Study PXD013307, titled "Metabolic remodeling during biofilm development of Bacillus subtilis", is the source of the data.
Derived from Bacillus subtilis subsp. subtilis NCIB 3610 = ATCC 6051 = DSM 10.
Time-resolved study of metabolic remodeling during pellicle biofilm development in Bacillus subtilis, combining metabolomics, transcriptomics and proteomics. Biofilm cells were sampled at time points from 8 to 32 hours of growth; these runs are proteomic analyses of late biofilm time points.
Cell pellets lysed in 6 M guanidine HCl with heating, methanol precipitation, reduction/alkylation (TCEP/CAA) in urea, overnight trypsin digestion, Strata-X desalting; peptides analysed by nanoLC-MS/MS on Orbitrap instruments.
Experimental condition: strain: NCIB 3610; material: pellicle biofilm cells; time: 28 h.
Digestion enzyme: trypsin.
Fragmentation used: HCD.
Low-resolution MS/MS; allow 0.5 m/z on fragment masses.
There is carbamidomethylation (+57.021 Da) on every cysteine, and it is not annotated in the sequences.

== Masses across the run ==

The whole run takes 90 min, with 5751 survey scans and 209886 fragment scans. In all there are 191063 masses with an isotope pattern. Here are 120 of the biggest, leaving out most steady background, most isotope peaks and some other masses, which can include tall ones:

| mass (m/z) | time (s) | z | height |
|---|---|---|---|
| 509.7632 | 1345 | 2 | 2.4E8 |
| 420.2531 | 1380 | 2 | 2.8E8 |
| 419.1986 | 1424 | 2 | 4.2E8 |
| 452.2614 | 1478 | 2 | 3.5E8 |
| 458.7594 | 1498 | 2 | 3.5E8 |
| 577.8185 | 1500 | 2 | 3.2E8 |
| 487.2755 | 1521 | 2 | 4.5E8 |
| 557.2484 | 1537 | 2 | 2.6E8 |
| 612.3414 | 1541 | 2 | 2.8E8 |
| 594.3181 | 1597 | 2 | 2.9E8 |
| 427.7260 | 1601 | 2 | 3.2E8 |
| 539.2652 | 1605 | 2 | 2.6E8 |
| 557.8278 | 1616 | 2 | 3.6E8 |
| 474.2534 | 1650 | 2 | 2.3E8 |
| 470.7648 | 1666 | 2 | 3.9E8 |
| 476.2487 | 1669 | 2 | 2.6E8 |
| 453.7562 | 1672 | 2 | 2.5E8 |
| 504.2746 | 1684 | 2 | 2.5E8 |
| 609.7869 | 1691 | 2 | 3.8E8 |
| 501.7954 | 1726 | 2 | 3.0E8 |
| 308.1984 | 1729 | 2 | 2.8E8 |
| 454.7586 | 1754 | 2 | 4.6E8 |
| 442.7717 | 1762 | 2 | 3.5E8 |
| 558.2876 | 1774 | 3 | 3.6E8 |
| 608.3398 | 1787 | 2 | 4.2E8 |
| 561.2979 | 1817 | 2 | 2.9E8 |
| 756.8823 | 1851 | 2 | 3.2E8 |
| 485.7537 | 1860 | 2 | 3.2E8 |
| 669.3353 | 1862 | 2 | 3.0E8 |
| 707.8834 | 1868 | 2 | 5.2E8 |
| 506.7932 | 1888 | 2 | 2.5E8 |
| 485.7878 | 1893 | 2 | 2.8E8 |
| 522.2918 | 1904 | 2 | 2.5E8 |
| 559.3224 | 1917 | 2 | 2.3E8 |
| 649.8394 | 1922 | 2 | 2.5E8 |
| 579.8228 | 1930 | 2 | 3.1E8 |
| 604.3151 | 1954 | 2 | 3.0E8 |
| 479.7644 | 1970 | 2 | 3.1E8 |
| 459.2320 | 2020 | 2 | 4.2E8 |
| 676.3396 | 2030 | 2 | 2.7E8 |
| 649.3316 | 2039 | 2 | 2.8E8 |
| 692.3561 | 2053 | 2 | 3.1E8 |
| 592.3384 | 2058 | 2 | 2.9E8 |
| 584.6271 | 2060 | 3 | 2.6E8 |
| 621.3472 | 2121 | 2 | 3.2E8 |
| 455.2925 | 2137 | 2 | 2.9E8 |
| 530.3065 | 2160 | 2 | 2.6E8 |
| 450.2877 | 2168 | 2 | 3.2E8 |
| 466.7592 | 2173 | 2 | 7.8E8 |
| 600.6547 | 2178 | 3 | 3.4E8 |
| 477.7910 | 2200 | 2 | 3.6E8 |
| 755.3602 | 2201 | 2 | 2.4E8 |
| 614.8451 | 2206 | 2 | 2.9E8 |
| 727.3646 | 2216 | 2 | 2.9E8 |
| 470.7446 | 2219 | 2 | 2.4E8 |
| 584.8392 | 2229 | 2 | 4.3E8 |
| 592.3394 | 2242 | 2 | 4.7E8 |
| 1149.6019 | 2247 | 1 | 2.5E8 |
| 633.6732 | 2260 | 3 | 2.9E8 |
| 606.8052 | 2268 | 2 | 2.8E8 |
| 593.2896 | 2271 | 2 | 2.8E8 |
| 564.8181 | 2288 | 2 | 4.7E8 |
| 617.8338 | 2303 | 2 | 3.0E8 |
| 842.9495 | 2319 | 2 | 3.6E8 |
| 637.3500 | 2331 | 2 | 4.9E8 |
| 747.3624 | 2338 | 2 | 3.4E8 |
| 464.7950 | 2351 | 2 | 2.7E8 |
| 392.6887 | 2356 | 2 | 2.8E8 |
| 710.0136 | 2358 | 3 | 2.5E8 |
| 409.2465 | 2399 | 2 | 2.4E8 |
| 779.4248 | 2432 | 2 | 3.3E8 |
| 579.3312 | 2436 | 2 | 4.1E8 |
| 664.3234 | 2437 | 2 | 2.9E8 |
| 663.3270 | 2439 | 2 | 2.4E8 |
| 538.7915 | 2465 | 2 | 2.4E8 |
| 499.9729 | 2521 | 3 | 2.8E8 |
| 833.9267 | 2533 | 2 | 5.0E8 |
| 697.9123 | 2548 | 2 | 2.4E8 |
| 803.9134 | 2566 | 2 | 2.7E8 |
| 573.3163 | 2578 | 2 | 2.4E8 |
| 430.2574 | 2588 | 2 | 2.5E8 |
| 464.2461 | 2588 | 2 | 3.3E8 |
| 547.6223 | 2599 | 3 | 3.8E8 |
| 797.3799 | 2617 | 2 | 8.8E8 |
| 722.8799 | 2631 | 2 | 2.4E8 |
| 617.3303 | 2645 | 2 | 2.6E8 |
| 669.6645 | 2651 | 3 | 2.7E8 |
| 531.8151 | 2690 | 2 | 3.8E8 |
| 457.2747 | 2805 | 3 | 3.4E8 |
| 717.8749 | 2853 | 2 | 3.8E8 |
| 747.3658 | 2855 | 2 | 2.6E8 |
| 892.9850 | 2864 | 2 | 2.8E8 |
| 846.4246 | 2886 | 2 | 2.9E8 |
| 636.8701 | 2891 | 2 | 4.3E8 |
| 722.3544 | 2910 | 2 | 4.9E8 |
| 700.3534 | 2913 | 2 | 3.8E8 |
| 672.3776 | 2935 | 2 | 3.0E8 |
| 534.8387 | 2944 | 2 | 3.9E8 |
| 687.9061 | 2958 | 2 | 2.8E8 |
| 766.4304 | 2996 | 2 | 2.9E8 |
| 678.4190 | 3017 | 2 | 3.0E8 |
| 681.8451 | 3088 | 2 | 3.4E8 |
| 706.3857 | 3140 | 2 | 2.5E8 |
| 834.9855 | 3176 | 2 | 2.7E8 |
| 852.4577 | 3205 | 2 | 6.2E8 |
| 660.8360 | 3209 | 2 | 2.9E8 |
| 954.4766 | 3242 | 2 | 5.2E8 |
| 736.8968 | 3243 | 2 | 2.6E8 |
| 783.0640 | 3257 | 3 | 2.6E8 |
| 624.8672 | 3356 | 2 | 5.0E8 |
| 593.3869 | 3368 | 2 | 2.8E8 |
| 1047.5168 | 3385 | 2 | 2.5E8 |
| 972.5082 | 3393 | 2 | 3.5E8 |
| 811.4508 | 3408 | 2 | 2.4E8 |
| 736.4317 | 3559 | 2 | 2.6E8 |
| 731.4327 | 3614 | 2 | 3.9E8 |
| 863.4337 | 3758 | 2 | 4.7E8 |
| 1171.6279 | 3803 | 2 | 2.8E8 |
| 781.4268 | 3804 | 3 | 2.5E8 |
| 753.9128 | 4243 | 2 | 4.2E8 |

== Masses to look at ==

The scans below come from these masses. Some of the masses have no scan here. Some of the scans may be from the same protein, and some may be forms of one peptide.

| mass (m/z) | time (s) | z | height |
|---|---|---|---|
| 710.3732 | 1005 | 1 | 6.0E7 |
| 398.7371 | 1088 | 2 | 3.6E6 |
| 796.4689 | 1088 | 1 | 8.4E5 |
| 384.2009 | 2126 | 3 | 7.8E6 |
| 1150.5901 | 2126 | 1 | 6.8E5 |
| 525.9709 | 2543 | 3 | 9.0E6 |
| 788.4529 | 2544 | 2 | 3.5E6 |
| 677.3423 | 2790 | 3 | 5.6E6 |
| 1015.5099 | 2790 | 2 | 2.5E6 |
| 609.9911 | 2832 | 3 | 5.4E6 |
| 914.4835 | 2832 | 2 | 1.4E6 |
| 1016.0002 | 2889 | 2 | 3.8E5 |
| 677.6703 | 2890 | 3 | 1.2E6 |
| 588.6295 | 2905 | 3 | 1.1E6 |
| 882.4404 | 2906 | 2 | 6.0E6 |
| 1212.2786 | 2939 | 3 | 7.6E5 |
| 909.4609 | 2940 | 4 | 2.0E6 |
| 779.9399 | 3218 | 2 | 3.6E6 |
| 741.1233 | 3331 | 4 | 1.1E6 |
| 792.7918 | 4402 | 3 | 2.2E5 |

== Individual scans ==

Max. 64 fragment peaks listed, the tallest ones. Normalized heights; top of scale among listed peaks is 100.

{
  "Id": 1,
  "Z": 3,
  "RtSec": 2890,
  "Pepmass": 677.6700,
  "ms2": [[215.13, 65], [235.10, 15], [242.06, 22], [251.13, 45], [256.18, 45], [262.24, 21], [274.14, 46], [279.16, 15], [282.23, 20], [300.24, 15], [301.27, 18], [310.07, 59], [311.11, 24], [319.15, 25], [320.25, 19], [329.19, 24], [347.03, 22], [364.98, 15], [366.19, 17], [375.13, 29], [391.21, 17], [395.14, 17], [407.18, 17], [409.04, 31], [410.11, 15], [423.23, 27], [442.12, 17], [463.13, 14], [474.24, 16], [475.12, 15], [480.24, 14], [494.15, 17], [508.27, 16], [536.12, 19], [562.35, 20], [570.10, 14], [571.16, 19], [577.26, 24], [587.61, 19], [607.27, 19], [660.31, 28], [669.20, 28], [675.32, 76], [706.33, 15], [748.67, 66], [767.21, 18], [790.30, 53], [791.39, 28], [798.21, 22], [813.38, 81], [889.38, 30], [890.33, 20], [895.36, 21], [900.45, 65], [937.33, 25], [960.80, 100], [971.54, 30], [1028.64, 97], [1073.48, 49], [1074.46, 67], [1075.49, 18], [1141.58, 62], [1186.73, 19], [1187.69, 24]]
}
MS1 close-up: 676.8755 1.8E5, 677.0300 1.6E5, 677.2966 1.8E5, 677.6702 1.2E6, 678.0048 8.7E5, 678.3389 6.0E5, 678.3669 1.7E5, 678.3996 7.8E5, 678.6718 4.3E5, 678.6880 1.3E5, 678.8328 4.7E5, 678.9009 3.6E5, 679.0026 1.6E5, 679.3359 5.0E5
What each peak is:
y2	262.24
y3	375.13
y6	675.32
y7	790.30
y8	889.38
y10	1073.48
y11	1186.73
y12+++	442.12
y14++	748.67
y15++	798.21
b3	274.14
b8++	423.23
b5 or b10++	536.12
y7 isotope	791.39
y8 isotope	890.33
Shortlist:
- ASDYVN[Deamidated]GHILAVDGGWLSR: 0.85
Protein: 2-dehydro-3-deoxy-D-gluconate 5-dehydrogenase (kduD, P50842)

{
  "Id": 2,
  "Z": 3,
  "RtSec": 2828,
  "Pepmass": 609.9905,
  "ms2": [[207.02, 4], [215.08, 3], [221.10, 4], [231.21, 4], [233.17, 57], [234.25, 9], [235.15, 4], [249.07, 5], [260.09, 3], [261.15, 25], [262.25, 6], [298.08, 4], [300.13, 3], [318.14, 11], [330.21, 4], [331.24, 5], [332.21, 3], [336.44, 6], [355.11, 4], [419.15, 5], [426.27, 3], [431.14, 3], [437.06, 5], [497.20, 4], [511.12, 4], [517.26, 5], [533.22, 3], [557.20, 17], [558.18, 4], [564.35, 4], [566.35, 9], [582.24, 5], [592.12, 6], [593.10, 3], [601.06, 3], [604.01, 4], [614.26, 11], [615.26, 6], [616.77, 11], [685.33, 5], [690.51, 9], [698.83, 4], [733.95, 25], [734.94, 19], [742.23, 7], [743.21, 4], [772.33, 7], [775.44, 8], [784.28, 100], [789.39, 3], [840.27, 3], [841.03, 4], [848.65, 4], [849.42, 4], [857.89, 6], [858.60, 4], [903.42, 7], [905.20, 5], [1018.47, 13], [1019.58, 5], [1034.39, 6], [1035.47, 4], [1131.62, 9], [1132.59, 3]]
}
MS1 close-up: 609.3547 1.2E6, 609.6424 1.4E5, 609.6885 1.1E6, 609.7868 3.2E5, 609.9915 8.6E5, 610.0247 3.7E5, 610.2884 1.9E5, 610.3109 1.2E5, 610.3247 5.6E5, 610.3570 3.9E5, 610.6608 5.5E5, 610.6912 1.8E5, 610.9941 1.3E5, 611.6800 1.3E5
What each peak is:
y2	260.09
y3	331.24
y5	557.20
y6	685.33
y7	772.33
y8	903.42
y9	1018.47
y10	1131.62
y10++	566.35
y11++	616.77
y12++	690.51
y13++	733.95
y14++	784.28
y15++	857.89
b2	261.15
y14-H2O++	775.44
b4-H2O	431.14
a2	233.17
y5 isotope	558.18
y9 isotope	1019.58
y10 isotope	1132.59
Shortlist:
- IFTSFTLDMSKPEAIK: 0.99
Protein: 2-dehydro-3-deoxy-D-gluconate 5-dehydrogenase (kduD, P50842)

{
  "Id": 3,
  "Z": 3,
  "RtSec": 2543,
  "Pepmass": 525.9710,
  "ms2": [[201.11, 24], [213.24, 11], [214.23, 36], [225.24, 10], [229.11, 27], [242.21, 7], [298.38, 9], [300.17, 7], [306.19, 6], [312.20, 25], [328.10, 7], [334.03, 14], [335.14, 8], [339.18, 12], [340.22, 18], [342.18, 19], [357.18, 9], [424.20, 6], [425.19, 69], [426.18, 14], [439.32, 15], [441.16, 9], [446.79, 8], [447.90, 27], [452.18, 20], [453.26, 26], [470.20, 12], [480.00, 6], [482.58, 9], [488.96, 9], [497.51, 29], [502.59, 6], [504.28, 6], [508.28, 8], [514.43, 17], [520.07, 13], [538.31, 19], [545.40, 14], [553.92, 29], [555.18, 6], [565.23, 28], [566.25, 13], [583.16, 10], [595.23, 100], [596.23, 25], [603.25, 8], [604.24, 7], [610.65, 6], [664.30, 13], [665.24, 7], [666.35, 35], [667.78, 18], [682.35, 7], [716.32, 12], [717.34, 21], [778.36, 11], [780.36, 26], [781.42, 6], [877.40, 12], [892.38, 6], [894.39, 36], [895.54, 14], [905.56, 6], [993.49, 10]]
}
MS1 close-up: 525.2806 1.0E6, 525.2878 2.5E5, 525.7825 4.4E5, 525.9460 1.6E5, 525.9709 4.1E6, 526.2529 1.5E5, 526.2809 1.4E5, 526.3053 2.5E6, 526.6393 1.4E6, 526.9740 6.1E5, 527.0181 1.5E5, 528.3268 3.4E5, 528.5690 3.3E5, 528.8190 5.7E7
What each peak is:
y2	312.20
y3	425.19
y3++	213.24
y4	538.31
y5	595.23
y6	666.35
y7	780.36
y8	894.39
y8++	447.90
y9	993.49
y9++	497.51
y10++	553.92
y12++	667.78
b2	242.21
b3	357.18
b4	470.20
b5	583.16
b6	682.35
y8-NH3	877.40
b3-H2O	339.18
b4-H2O	452.18
b5-H2O	565.23
b6-H2O	664.30
b7-H2O	778.36
b8-H2O	892.38
b8-H2O++	446.79
a2	214.23
y3 isotope	426.18
y5 isotope	596.23
y7 isotope	781.42
y8 isotope	895.54
Shortlist:
- QIDILVNNAGIIHR: 0.99
Protein: 2-dehydro-3-deoxy-D-gluconate 5-dehydrogenase (kduD, P50842)

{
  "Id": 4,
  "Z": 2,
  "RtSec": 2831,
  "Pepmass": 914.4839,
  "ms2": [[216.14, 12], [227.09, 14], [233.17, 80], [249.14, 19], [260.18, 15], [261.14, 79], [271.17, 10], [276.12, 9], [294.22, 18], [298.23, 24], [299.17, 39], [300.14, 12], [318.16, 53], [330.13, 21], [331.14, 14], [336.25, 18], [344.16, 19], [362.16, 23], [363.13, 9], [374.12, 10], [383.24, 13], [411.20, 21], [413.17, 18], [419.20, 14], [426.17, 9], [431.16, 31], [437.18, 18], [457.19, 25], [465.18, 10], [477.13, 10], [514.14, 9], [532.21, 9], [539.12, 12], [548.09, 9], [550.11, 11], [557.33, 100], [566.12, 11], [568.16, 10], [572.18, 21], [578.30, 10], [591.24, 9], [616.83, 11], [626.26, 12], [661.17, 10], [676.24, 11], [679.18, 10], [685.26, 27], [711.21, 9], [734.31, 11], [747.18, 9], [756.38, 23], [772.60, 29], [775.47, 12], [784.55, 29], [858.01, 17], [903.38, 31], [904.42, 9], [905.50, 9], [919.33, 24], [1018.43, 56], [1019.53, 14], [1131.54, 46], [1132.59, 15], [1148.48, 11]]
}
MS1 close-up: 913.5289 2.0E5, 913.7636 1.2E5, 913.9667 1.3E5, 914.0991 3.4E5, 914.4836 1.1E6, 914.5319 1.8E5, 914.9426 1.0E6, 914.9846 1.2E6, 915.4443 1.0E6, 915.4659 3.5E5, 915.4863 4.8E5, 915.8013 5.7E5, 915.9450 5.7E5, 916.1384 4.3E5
Same neutral mass as scan 2, at another charge and at about the same time. Recurring here: that scan's y3, y5, y8, y9, y10, y11++, y14++ and y15++.
What each peak is:
y2	260.18
y3	331.14
y5	557.33
y8	903.38
y9	1018.43
y10	1131.54
y11++	616.83
y14++	784.55
y15++	858.01
b2	261.14
b3	362.16
b3-H2O	344.16
b4-H2O	431.16
b5-H2O	578.30
a2	233.17
y6 or b12++	685.26
precursor-H2O++	905.50
y8 isotope	904.42
y9 isotope	1019.53
y10 isotope	1132.59
Shortlist:
- IFTSFTLDMSKPEAIK: 0.99
Protein: 2-dehydro-3-deoxy-D-gluconate 5-dehydrogenase (kduD, P50842)

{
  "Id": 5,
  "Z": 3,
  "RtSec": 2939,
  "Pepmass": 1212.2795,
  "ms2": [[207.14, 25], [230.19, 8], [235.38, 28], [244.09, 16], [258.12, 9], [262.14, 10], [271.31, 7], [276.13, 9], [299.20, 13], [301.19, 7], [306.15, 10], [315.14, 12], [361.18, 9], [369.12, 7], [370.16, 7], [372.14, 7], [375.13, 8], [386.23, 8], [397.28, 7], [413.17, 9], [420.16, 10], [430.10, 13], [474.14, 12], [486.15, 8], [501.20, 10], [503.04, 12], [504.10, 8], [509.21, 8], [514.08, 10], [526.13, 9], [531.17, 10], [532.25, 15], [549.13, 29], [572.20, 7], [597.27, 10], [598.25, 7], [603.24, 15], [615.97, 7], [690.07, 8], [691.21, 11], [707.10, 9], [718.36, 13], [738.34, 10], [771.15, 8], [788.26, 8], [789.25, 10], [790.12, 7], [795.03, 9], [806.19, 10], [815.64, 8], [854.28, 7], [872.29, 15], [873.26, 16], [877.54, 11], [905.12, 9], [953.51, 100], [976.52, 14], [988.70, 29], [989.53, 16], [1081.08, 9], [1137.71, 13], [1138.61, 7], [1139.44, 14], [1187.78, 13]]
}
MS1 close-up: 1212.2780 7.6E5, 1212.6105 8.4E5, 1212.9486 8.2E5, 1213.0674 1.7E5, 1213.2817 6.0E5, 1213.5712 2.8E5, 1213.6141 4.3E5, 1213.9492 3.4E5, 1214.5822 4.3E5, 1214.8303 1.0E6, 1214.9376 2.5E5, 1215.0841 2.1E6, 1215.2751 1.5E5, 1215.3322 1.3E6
What each peak is:
y2	276.13
y18++	988.70
y21++	1137.71
b3	306.15
b4	420.16
b5	549.13
b7	806.19
b8	877.54
y2-H2O	258.12
y7-H2O	854.28
b5-H2O	531.17
b5-NH3	532.25
b7-H2O	788.26
b7-NH3	789.25
a2	207.14
y7 or y24+++	872.29
Shortlist:
- SFANEWAASGIQVNAIAPGYISTANTKPIRDDEK: 0.90
Protein: 2-dehydro-3-deoxy-D-gluconate 5-dehydrogenase (kduD, P50842)

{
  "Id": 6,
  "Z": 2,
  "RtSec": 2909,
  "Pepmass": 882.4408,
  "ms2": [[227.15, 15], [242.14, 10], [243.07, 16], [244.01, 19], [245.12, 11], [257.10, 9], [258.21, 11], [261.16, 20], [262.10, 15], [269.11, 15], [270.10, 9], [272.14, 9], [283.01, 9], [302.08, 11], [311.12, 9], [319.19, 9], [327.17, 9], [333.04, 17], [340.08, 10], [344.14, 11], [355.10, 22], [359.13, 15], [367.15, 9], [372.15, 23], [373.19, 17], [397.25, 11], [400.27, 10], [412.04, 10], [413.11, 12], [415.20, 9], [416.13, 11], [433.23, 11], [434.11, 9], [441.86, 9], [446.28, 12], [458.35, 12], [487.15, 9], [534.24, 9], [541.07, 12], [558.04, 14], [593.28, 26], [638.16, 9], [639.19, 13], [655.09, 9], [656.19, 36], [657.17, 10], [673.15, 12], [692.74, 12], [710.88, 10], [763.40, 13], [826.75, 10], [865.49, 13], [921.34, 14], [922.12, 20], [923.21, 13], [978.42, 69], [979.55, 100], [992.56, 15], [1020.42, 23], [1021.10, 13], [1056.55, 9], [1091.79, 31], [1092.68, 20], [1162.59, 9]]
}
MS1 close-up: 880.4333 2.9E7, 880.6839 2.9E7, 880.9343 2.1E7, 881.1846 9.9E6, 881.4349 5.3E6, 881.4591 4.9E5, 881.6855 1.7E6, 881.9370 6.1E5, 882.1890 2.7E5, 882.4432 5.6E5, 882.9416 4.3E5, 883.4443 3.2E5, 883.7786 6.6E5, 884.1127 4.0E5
What each peak is:
y2	262.10
y3	333.04
y4	446.28
y5	593.28
y7	763.40
y9	921.34
y10	978.42
y11	1091.79
b2	244.01
b3	372.15
b5	558.04
b6	673.15
b3-NH3	355.10
b5-NH3	541.07
b6-H2O	655.09
b6-NH3	656.19
a3	344.14
a4	415.20
b6-NH3 isotope	657.17
y11 isotope	1092.68
Shortlist:
- WGQADDIGGTAVFLASR: 0.99
Protein: 2-dehydro-3-deoxy-D-gluconate 5-dehydrogenase (kduD, P50842)

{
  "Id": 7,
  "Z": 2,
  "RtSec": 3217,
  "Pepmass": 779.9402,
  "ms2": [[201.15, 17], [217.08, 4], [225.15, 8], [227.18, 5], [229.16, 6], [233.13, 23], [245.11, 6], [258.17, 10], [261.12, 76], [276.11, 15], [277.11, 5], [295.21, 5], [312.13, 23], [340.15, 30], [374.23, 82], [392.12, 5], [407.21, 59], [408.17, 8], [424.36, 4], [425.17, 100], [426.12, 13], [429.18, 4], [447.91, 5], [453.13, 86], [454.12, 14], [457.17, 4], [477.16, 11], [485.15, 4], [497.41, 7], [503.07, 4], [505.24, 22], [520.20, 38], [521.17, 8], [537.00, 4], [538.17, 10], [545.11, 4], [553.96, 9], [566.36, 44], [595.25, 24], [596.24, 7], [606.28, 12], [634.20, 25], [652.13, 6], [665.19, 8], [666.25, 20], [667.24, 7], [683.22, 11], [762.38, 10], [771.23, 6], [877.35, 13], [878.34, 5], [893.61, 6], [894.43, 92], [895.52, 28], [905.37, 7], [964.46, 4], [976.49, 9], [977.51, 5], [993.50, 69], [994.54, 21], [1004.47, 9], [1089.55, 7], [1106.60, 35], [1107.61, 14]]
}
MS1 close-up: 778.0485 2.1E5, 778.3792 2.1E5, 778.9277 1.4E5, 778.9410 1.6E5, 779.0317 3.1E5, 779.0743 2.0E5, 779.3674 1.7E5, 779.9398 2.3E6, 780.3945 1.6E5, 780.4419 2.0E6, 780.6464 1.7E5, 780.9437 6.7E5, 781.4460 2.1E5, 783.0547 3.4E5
Compared with scan 3, the neutral mass is about 17.03 Da lighter. Recurring here: scan 3's y3, y5, y6, y8, y8++, y9, y9++ and y10++. Moved by the same mass: scan 3's b2 to 225.15, b3 to 340.15, b4 to 453.13, b5 to 566.36, b6 to 665.19.
What each peak is:
y3	425.17
y5	595.25
y6	666.25
y8	894.43
y8++	447.91
y9	993.50
y9++	497.41
y10	1106.60
y10++	553.96
b2	225.15
b3	340.15
b4	453.13
b5	566.36
b6	665.19
b9	964.46
y3-H2O	407.21
y4-H2O	520.20
y8-NH3	877.35
y9-NH3	976.49
y10-NH3	1089.55
b7-NH3	762.38
b10-NH3	1004.47
y2 or a3	312.13
y4 or a5	538.17
y3 isotope	426.12
b4 isotope	454.12
y4-H2O isotope	521.17
y5 isotope	596.24
y6 isotope	667.24
y8-NH3 isotope	878.34
y8 isotope	895.52
y9-NH3 isotope	977.51
y9 isotope	994.54
y10 isotope	1107.61
Shortlist:
- [Gln->pyro-Glu]-QIDILVNNAGIIHR: 0.99
Protein: 2-dehydro-3-deoxy-D-gluconate 5-dehydrogenase (kduD, P50842)

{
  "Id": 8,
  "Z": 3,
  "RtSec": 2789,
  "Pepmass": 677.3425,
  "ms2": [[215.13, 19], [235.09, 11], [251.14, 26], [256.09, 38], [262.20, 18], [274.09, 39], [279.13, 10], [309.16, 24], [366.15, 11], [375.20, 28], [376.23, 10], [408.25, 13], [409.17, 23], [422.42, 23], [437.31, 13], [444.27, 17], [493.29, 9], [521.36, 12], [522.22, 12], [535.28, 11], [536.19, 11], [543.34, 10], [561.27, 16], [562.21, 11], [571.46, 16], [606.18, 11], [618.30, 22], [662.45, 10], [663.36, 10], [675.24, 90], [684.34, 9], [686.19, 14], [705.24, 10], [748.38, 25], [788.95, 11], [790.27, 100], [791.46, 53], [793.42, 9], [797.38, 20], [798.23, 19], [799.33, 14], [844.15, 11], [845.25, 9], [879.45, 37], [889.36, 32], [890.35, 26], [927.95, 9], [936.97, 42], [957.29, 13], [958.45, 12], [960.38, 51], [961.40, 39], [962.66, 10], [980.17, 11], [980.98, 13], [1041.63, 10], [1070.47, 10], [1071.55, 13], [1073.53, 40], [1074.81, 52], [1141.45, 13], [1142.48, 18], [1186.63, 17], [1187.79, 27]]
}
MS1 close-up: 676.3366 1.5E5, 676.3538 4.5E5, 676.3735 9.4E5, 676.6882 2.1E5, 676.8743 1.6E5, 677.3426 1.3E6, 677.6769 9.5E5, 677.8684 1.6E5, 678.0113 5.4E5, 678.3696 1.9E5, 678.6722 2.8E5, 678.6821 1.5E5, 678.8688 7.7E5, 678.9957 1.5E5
Relative to scan 1, this peptide measures about 0.98 Da lighter. Recurring here: that scan's y2, y3, y6, y7, y8, y10, y11 and y14++.
What each peak is:
y2	262.20
y3	375.20
y4	561.27
y5	618.30
y6	675.24
y7	790.27
y8	889.36
y9	960.38
y10	1073.53
y11	1186.63
y12++	662.45
y14++	748.38
y15++	797.38
y16++	879.45
y17++	936.97
y18++	980.17
b3	274.09
b9	957.29
b10	1070.47
b11	1141.45
b11++	571.46
b3-H2O	256.09
y3 isotope	376.23
y7 isotope	791.46
y9 isotope	961.40
Shortlist:
- ASDYVNGHILAVDGGWLSR: 0.99
Protein: 2-dehydro-3-deoxy-D-gluconate 5-dehydrogenase (kduD, P50842)

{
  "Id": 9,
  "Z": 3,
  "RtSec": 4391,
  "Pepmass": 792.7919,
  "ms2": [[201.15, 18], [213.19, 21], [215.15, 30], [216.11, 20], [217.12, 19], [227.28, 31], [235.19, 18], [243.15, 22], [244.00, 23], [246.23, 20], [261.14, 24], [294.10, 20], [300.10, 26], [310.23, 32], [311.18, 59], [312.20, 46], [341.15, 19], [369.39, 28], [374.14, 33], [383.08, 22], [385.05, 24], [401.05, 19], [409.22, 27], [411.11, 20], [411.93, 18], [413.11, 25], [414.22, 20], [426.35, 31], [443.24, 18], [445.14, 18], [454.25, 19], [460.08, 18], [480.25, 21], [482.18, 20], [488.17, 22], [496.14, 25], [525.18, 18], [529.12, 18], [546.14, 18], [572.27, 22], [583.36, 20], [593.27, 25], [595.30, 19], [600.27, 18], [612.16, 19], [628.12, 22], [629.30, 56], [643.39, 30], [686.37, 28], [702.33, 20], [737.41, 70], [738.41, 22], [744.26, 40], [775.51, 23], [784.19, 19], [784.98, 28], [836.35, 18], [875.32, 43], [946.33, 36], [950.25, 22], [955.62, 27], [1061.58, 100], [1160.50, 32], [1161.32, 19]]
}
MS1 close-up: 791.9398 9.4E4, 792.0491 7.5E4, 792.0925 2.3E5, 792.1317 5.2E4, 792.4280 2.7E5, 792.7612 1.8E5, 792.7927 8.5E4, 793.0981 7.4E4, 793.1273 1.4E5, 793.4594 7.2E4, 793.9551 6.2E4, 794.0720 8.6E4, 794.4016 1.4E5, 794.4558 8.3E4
What each peak is:
y7	737.41
y7++	369.39
y8	836.35
b2	227.28
b3	341.15
b4	454.25
b5	525.18
b12++	629.30
b6-NH3	595.30
y7 isotope	738.41
Shortlist:
- IINIASLLSFQGGILVPAYTASK: 0.90
Protein: 2-dehydro-3-deoxy-D-gluconate 5-dehydrogenase (kduD, P50842)

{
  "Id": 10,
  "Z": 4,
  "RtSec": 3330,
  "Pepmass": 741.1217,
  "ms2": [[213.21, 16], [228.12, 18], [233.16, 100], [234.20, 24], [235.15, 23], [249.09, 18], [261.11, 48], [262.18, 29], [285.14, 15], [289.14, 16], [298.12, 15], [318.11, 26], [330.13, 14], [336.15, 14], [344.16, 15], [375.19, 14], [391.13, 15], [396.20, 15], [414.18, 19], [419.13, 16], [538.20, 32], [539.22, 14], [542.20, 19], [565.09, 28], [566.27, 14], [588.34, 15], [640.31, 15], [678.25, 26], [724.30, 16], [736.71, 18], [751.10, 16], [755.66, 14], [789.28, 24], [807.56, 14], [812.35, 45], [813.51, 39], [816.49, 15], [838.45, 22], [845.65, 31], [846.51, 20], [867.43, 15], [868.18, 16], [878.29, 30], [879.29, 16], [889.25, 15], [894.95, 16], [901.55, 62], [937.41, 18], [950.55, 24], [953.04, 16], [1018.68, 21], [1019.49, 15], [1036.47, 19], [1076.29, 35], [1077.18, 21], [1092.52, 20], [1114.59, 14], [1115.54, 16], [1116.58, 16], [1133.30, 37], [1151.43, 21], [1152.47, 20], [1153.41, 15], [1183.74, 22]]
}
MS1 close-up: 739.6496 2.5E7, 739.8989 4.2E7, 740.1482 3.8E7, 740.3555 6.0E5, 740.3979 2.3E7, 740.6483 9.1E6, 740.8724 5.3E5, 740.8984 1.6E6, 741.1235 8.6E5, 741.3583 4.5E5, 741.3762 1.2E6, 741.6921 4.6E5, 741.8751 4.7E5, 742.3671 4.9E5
What each peak is:
y2	289.14
y4	565.09
y5	678.25
y7	878.29
y9	1036.47
y10	1151.43
y11++	640.31
y15++	845.65
y17++	953.04
y18++	1018.68
y19++	1076.29
b2	261.11
a2	233.16
y6-H2O or y21+++	789.28
y7 isotope	879.29
Shortlist:
- IFTSFTLDMSKPEAIKDSAAELFENR picked at isotope +1: 0.45
Protein: 2-dehydro-3-deoxy-D-gluconate 5-dehydrogenase (kduD, P50842), if the peptide is right

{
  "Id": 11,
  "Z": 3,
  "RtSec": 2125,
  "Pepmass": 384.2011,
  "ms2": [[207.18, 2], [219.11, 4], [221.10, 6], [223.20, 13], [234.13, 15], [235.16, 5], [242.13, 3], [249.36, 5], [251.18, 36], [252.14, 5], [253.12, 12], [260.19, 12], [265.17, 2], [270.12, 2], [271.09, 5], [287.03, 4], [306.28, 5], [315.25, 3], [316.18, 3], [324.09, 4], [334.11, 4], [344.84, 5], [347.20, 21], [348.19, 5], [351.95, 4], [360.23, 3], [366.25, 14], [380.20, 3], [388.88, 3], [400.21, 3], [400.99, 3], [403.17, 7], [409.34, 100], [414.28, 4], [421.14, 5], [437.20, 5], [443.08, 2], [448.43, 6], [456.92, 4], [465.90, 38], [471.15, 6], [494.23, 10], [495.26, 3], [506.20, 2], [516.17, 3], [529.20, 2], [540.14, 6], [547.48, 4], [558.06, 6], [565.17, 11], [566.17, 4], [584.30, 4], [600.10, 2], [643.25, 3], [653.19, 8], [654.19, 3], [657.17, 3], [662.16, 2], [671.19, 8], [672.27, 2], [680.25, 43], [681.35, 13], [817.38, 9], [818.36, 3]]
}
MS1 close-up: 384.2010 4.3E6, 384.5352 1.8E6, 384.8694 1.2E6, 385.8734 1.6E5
What each peak is:
y2	260.19
y3	347.20
y4	494.23
y5	565.17
y6	680.25
y7	817.38
y7++	409.34
y8++	465.90
b2	221.10
b3	334.11
b4	471.15
b6	657.17
y2-H2O	242.13
y4 isotope	495.26
y5 isotope	566.17
y6 isotope	681.35
y7 isotope	818.36
Shortlist:
- GYLHDAFSLK: 0.99
Protein: 2-dehydro-3-deoxy-D-gluconate 5-dehydrogenase (kduD, P50842)

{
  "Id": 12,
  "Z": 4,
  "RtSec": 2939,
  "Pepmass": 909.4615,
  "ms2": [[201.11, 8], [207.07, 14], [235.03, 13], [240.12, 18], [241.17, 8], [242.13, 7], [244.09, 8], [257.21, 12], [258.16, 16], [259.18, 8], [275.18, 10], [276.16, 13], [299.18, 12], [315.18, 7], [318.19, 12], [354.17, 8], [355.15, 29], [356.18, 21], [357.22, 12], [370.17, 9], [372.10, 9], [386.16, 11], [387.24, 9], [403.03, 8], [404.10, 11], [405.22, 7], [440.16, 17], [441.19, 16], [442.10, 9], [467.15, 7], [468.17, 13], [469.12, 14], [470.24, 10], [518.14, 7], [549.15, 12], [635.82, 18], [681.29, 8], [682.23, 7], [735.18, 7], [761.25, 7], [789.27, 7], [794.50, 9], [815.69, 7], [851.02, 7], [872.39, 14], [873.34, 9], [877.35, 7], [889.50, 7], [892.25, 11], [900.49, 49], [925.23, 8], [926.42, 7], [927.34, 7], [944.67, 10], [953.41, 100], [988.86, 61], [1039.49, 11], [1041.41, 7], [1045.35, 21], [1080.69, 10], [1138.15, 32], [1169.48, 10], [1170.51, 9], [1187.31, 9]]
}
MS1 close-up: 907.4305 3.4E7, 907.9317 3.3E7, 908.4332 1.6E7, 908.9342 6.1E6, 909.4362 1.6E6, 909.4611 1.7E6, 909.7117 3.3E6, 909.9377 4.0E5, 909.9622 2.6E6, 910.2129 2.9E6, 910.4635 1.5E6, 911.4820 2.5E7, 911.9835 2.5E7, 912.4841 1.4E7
The same neutral mass as scan 5, at another charge and at about the same time. Shared peaks include that scan's b5, b8, y2 and y18++.
What each peak is:
y2	276.16
y7	872.39
y14++	794.50
y17++	953.41
y17+++	635.82
y18++	988.86
y19++	1045.35
y20++	1080.69
y22++	1187.31
b2	235.03
b5	549.15
b6	735.18
b8	877.35
y2-H2O	258.16
b4-NH3	403.03
b7-NH3	789.27
a2	207.07
y7 isotope	873.34
Shortlist:
- SFANEWAASGIQVNAIAPGYISTANTKPIRDDEK: 0.90
Protein: 2-dehydro-3-deoxy-D-gluconate 5-dehydrogenase (kduD, P50842)

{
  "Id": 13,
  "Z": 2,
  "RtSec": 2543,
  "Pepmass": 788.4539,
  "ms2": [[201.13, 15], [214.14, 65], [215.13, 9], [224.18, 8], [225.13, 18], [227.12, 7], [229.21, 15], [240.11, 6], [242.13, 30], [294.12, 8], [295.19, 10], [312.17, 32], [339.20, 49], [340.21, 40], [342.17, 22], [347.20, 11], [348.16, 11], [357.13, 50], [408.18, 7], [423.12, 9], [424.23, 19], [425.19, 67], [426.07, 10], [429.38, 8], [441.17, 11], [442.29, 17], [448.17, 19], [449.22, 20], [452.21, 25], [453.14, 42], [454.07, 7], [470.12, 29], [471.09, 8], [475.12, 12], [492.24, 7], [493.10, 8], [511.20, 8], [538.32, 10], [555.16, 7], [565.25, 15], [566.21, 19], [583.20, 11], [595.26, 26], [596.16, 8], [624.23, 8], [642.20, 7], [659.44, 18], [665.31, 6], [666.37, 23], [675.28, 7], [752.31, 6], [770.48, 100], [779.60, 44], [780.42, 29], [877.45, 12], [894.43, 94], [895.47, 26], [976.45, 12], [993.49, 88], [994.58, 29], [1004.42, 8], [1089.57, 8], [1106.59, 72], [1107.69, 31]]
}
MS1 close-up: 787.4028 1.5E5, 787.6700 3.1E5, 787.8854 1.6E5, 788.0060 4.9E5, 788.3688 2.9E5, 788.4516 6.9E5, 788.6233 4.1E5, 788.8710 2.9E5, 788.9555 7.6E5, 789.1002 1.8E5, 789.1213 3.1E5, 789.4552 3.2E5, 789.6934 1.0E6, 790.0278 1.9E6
The same neutral mass as scan 3, at another charge and at about the same time. Shared peaks include scan 3's y2, y3, y4, y5, y6, y7, y8 and y9.
What each peak is:
y2	312.17
y3	425.19
y4	538.32
y5	595.26
y6	666.37
y7	780.42
y8	894.43
y9	993.49
y10	1106.59
b2	242.13
b3	357.13
b4	470.12
b5	583.20
y2-H2O	294.12
y2-NH3	295.19
y3-NH3	408.18
y8-NH3	877.45
y9-NH3	976.45
y10-NH3	1089.57
b2-H2O	224.18
b2-NH3	225.13
b3-H2O	339.20
b4-H2O	452.21
b4-NH3	453.14
b5-H2O	565.25
b5-NH3	566.21
b6-NH3	665.31
a2	214.14
a4	442.29
a5	555.16
precursor-H2O++	779.60
y3 isotope	426.07
b4-NH3 isotope	454.07
b4 isotope	471.09
y5 isotope	596.16
y8 isotope	895.47
y9 isotope	994.58
y10 isotope	1107.69
Shortlist:
- QIDILVNNAGIIHR: 0.99
Protein: 2-dehydro-3-deoxy-D-gluconate 5-dehydrogenase (kduD, P50842)

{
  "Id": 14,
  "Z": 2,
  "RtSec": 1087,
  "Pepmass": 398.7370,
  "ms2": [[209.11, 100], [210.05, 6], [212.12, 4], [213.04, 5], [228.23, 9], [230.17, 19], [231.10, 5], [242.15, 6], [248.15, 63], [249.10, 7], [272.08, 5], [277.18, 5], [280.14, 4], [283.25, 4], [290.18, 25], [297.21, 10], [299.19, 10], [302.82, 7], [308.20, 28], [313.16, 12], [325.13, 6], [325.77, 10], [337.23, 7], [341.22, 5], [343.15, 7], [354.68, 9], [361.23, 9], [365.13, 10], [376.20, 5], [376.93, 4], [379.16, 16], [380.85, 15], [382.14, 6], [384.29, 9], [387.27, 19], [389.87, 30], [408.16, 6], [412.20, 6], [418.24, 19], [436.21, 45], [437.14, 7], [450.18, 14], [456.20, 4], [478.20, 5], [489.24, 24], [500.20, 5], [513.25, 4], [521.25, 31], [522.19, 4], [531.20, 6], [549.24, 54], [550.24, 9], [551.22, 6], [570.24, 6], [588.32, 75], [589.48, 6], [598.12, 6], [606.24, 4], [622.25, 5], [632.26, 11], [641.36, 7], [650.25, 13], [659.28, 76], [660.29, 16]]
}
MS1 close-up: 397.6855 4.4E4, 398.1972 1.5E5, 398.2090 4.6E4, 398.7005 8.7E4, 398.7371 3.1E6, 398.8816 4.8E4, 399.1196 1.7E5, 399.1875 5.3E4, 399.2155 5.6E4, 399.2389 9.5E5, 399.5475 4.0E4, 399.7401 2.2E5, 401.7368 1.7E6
What each peak is:
y2	248.15
y3	361.23
y4	418.24
y5	489.24
y6	588.32
y7	659.28
b2	209.11
b3	308.20
b4	379.16
b5	436.21
b6	549.24
b7	650.25
b7++	325.77
y3-H2O	343.15
y7-H2O	641.36
b3-H2O	290.18
b6-H2O	531.20
b7-H2O	632.26
a3	280.14
precursor-H2O++	389.87
b5 isotope	437.14
b6 isotope	550.24
y6 isotope	589.48
y7 isotope	660.29
Shortlist:
- HAVAGLTK: 0.99
Protein: 2-dehydro-3-deoxy-D-gluconate 5-dehydrogenase (kduD, P50842)

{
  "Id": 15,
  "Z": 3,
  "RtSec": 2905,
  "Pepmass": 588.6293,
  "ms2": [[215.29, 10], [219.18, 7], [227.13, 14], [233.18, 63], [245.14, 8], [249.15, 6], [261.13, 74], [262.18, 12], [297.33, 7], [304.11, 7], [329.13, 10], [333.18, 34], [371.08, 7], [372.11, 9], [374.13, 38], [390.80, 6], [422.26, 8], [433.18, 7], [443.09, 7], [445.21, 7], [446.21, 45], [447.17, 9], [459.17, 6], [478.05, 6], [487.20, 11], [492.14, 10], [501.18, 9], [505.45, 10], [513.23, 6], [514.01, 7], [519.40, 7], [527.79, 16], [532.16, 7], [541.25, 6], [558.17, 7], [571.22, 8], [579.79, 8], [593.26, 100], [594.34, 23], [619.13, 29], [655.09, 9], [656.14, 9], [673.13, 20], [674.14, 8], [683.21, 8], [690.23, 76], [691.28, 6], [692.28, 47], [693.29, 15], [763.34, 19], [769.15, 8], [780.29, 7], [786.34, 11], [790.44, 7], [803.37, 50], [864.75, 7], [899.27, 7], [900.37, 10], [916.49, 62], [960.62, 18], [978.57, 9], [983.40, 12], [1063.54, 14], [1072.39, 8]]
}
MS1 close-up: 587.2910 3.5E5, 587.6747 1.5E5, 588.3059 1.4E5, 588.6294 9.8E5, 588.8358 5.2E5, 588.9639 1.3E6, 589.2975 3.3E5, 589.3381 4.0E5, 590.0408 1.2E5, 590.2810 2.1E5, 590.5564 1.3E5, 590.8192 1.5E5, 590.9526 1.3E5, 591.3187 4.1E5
Same neutral mass as scan 6, in a different charge state and at about the same time. Recurring here: scan 6's b3, b5, b6, y3, y4, y5, y7 and y10.
What each peak is:
y3	333.18
y4	446.21
y5	593.26
y5++	297.33
y6	692.28
y7	763.34
y10	978.57
b3	372.11
b4	443.09
b5	558.17
b6	673.13
b7	786.34
b8++	422.26
b9	900.37
b10++	501.18
b11	1072.39
y2-NH3	245.14
y16-H2O++	780.29
b5-NH3	541.25
b6-H2O	655.09
b10-H2O	983.40
b10-H2O++	492.14
b11-H2O++	527.79
y4 isotope	447.17
y5 isotope	594.34
b6 isotope	674.14
y6 isotope	693.29
Shortlist:
- WGQADDIGGTAVFLASR: 0.99
Protein: 2-dehydro-3-deoxy-D-gluconate 5-dehydrogenase (kduD, P50842)

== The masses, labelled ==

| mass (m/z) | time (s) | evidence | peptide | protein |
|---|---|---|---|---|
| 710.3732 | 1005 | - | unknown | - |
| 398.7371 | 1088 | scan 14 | HAVAGLTK | kduD |
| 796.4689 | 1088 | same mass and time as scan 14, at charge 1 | HAVAGLTK | kduD |
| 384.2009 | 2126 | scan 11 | GYLHDAFSLK | kduD |
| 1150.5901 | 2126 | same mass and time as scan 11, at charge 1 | GYLHDAFSLK | kduD |
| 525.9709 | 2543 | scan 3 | QIDILVNNAGIIHR | kduD |
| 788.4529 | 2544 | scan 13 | QIDILVNNAGIIHR | kduD |
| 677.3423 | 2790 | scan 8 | ASDYVNGHILAVDGGWLSR | kduD |
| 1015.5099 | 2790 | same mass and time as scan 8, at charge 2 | ASDYVNGHILAVDGGWLSR | kduD |
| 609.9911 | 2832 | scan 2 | IFTSFTLDMSKPEAIK | kduD |
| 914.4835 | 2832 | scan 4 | IFTSFTLDMSKPEAIK | kduD |
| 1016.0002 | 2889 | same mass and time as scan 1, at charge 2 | ASDYVN[Deamidated]GHILAVDGGWLSR | kduD |
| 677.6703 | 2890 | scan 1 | ASDYVN[Deamidated]GHILAVDGGWLSR | kduD |
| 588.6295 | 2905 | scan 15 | WGQADDIGGTAVFLASR | kduD |
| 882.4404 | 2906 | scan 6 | WGQADDIGGTAVFLASR | kduD |
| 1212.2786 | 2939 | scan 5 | SFANEWAASGIQVNAIAPGYISTANTKPIRDDEK | kduD |
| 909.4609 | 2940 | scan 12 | SFANEWAASGIQVNAIAPGYISTANTKPIRDDEK | kduD |
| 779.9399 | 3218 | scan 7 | [Gln->pyro-Glu]-QIDILVNNAGIIHR | kduD |
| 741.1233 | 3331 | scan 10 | IFTSFTLDMSKPEAIKDSAAELFENR picked at isotope +1 (only a guess) | kduD, if the peptide is right |
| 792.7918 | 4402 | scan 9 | IINIASLLSFQGGILVPAYTASK | kduD |

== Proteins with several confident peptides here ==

- Scans 1, 2, 3, 4, 5, 6, 7, 8, 9, 11, 12, 13, 14 and 15: 8 peptides of 2-dehydro-3-deoxy-D-gluconate 5-dehydrogenase (kduD, P50842). These scans cover residues 2-11, 61-76, 87-100, 141-205 and 219-254 of its 254 residues. Scan 10 may belong here too.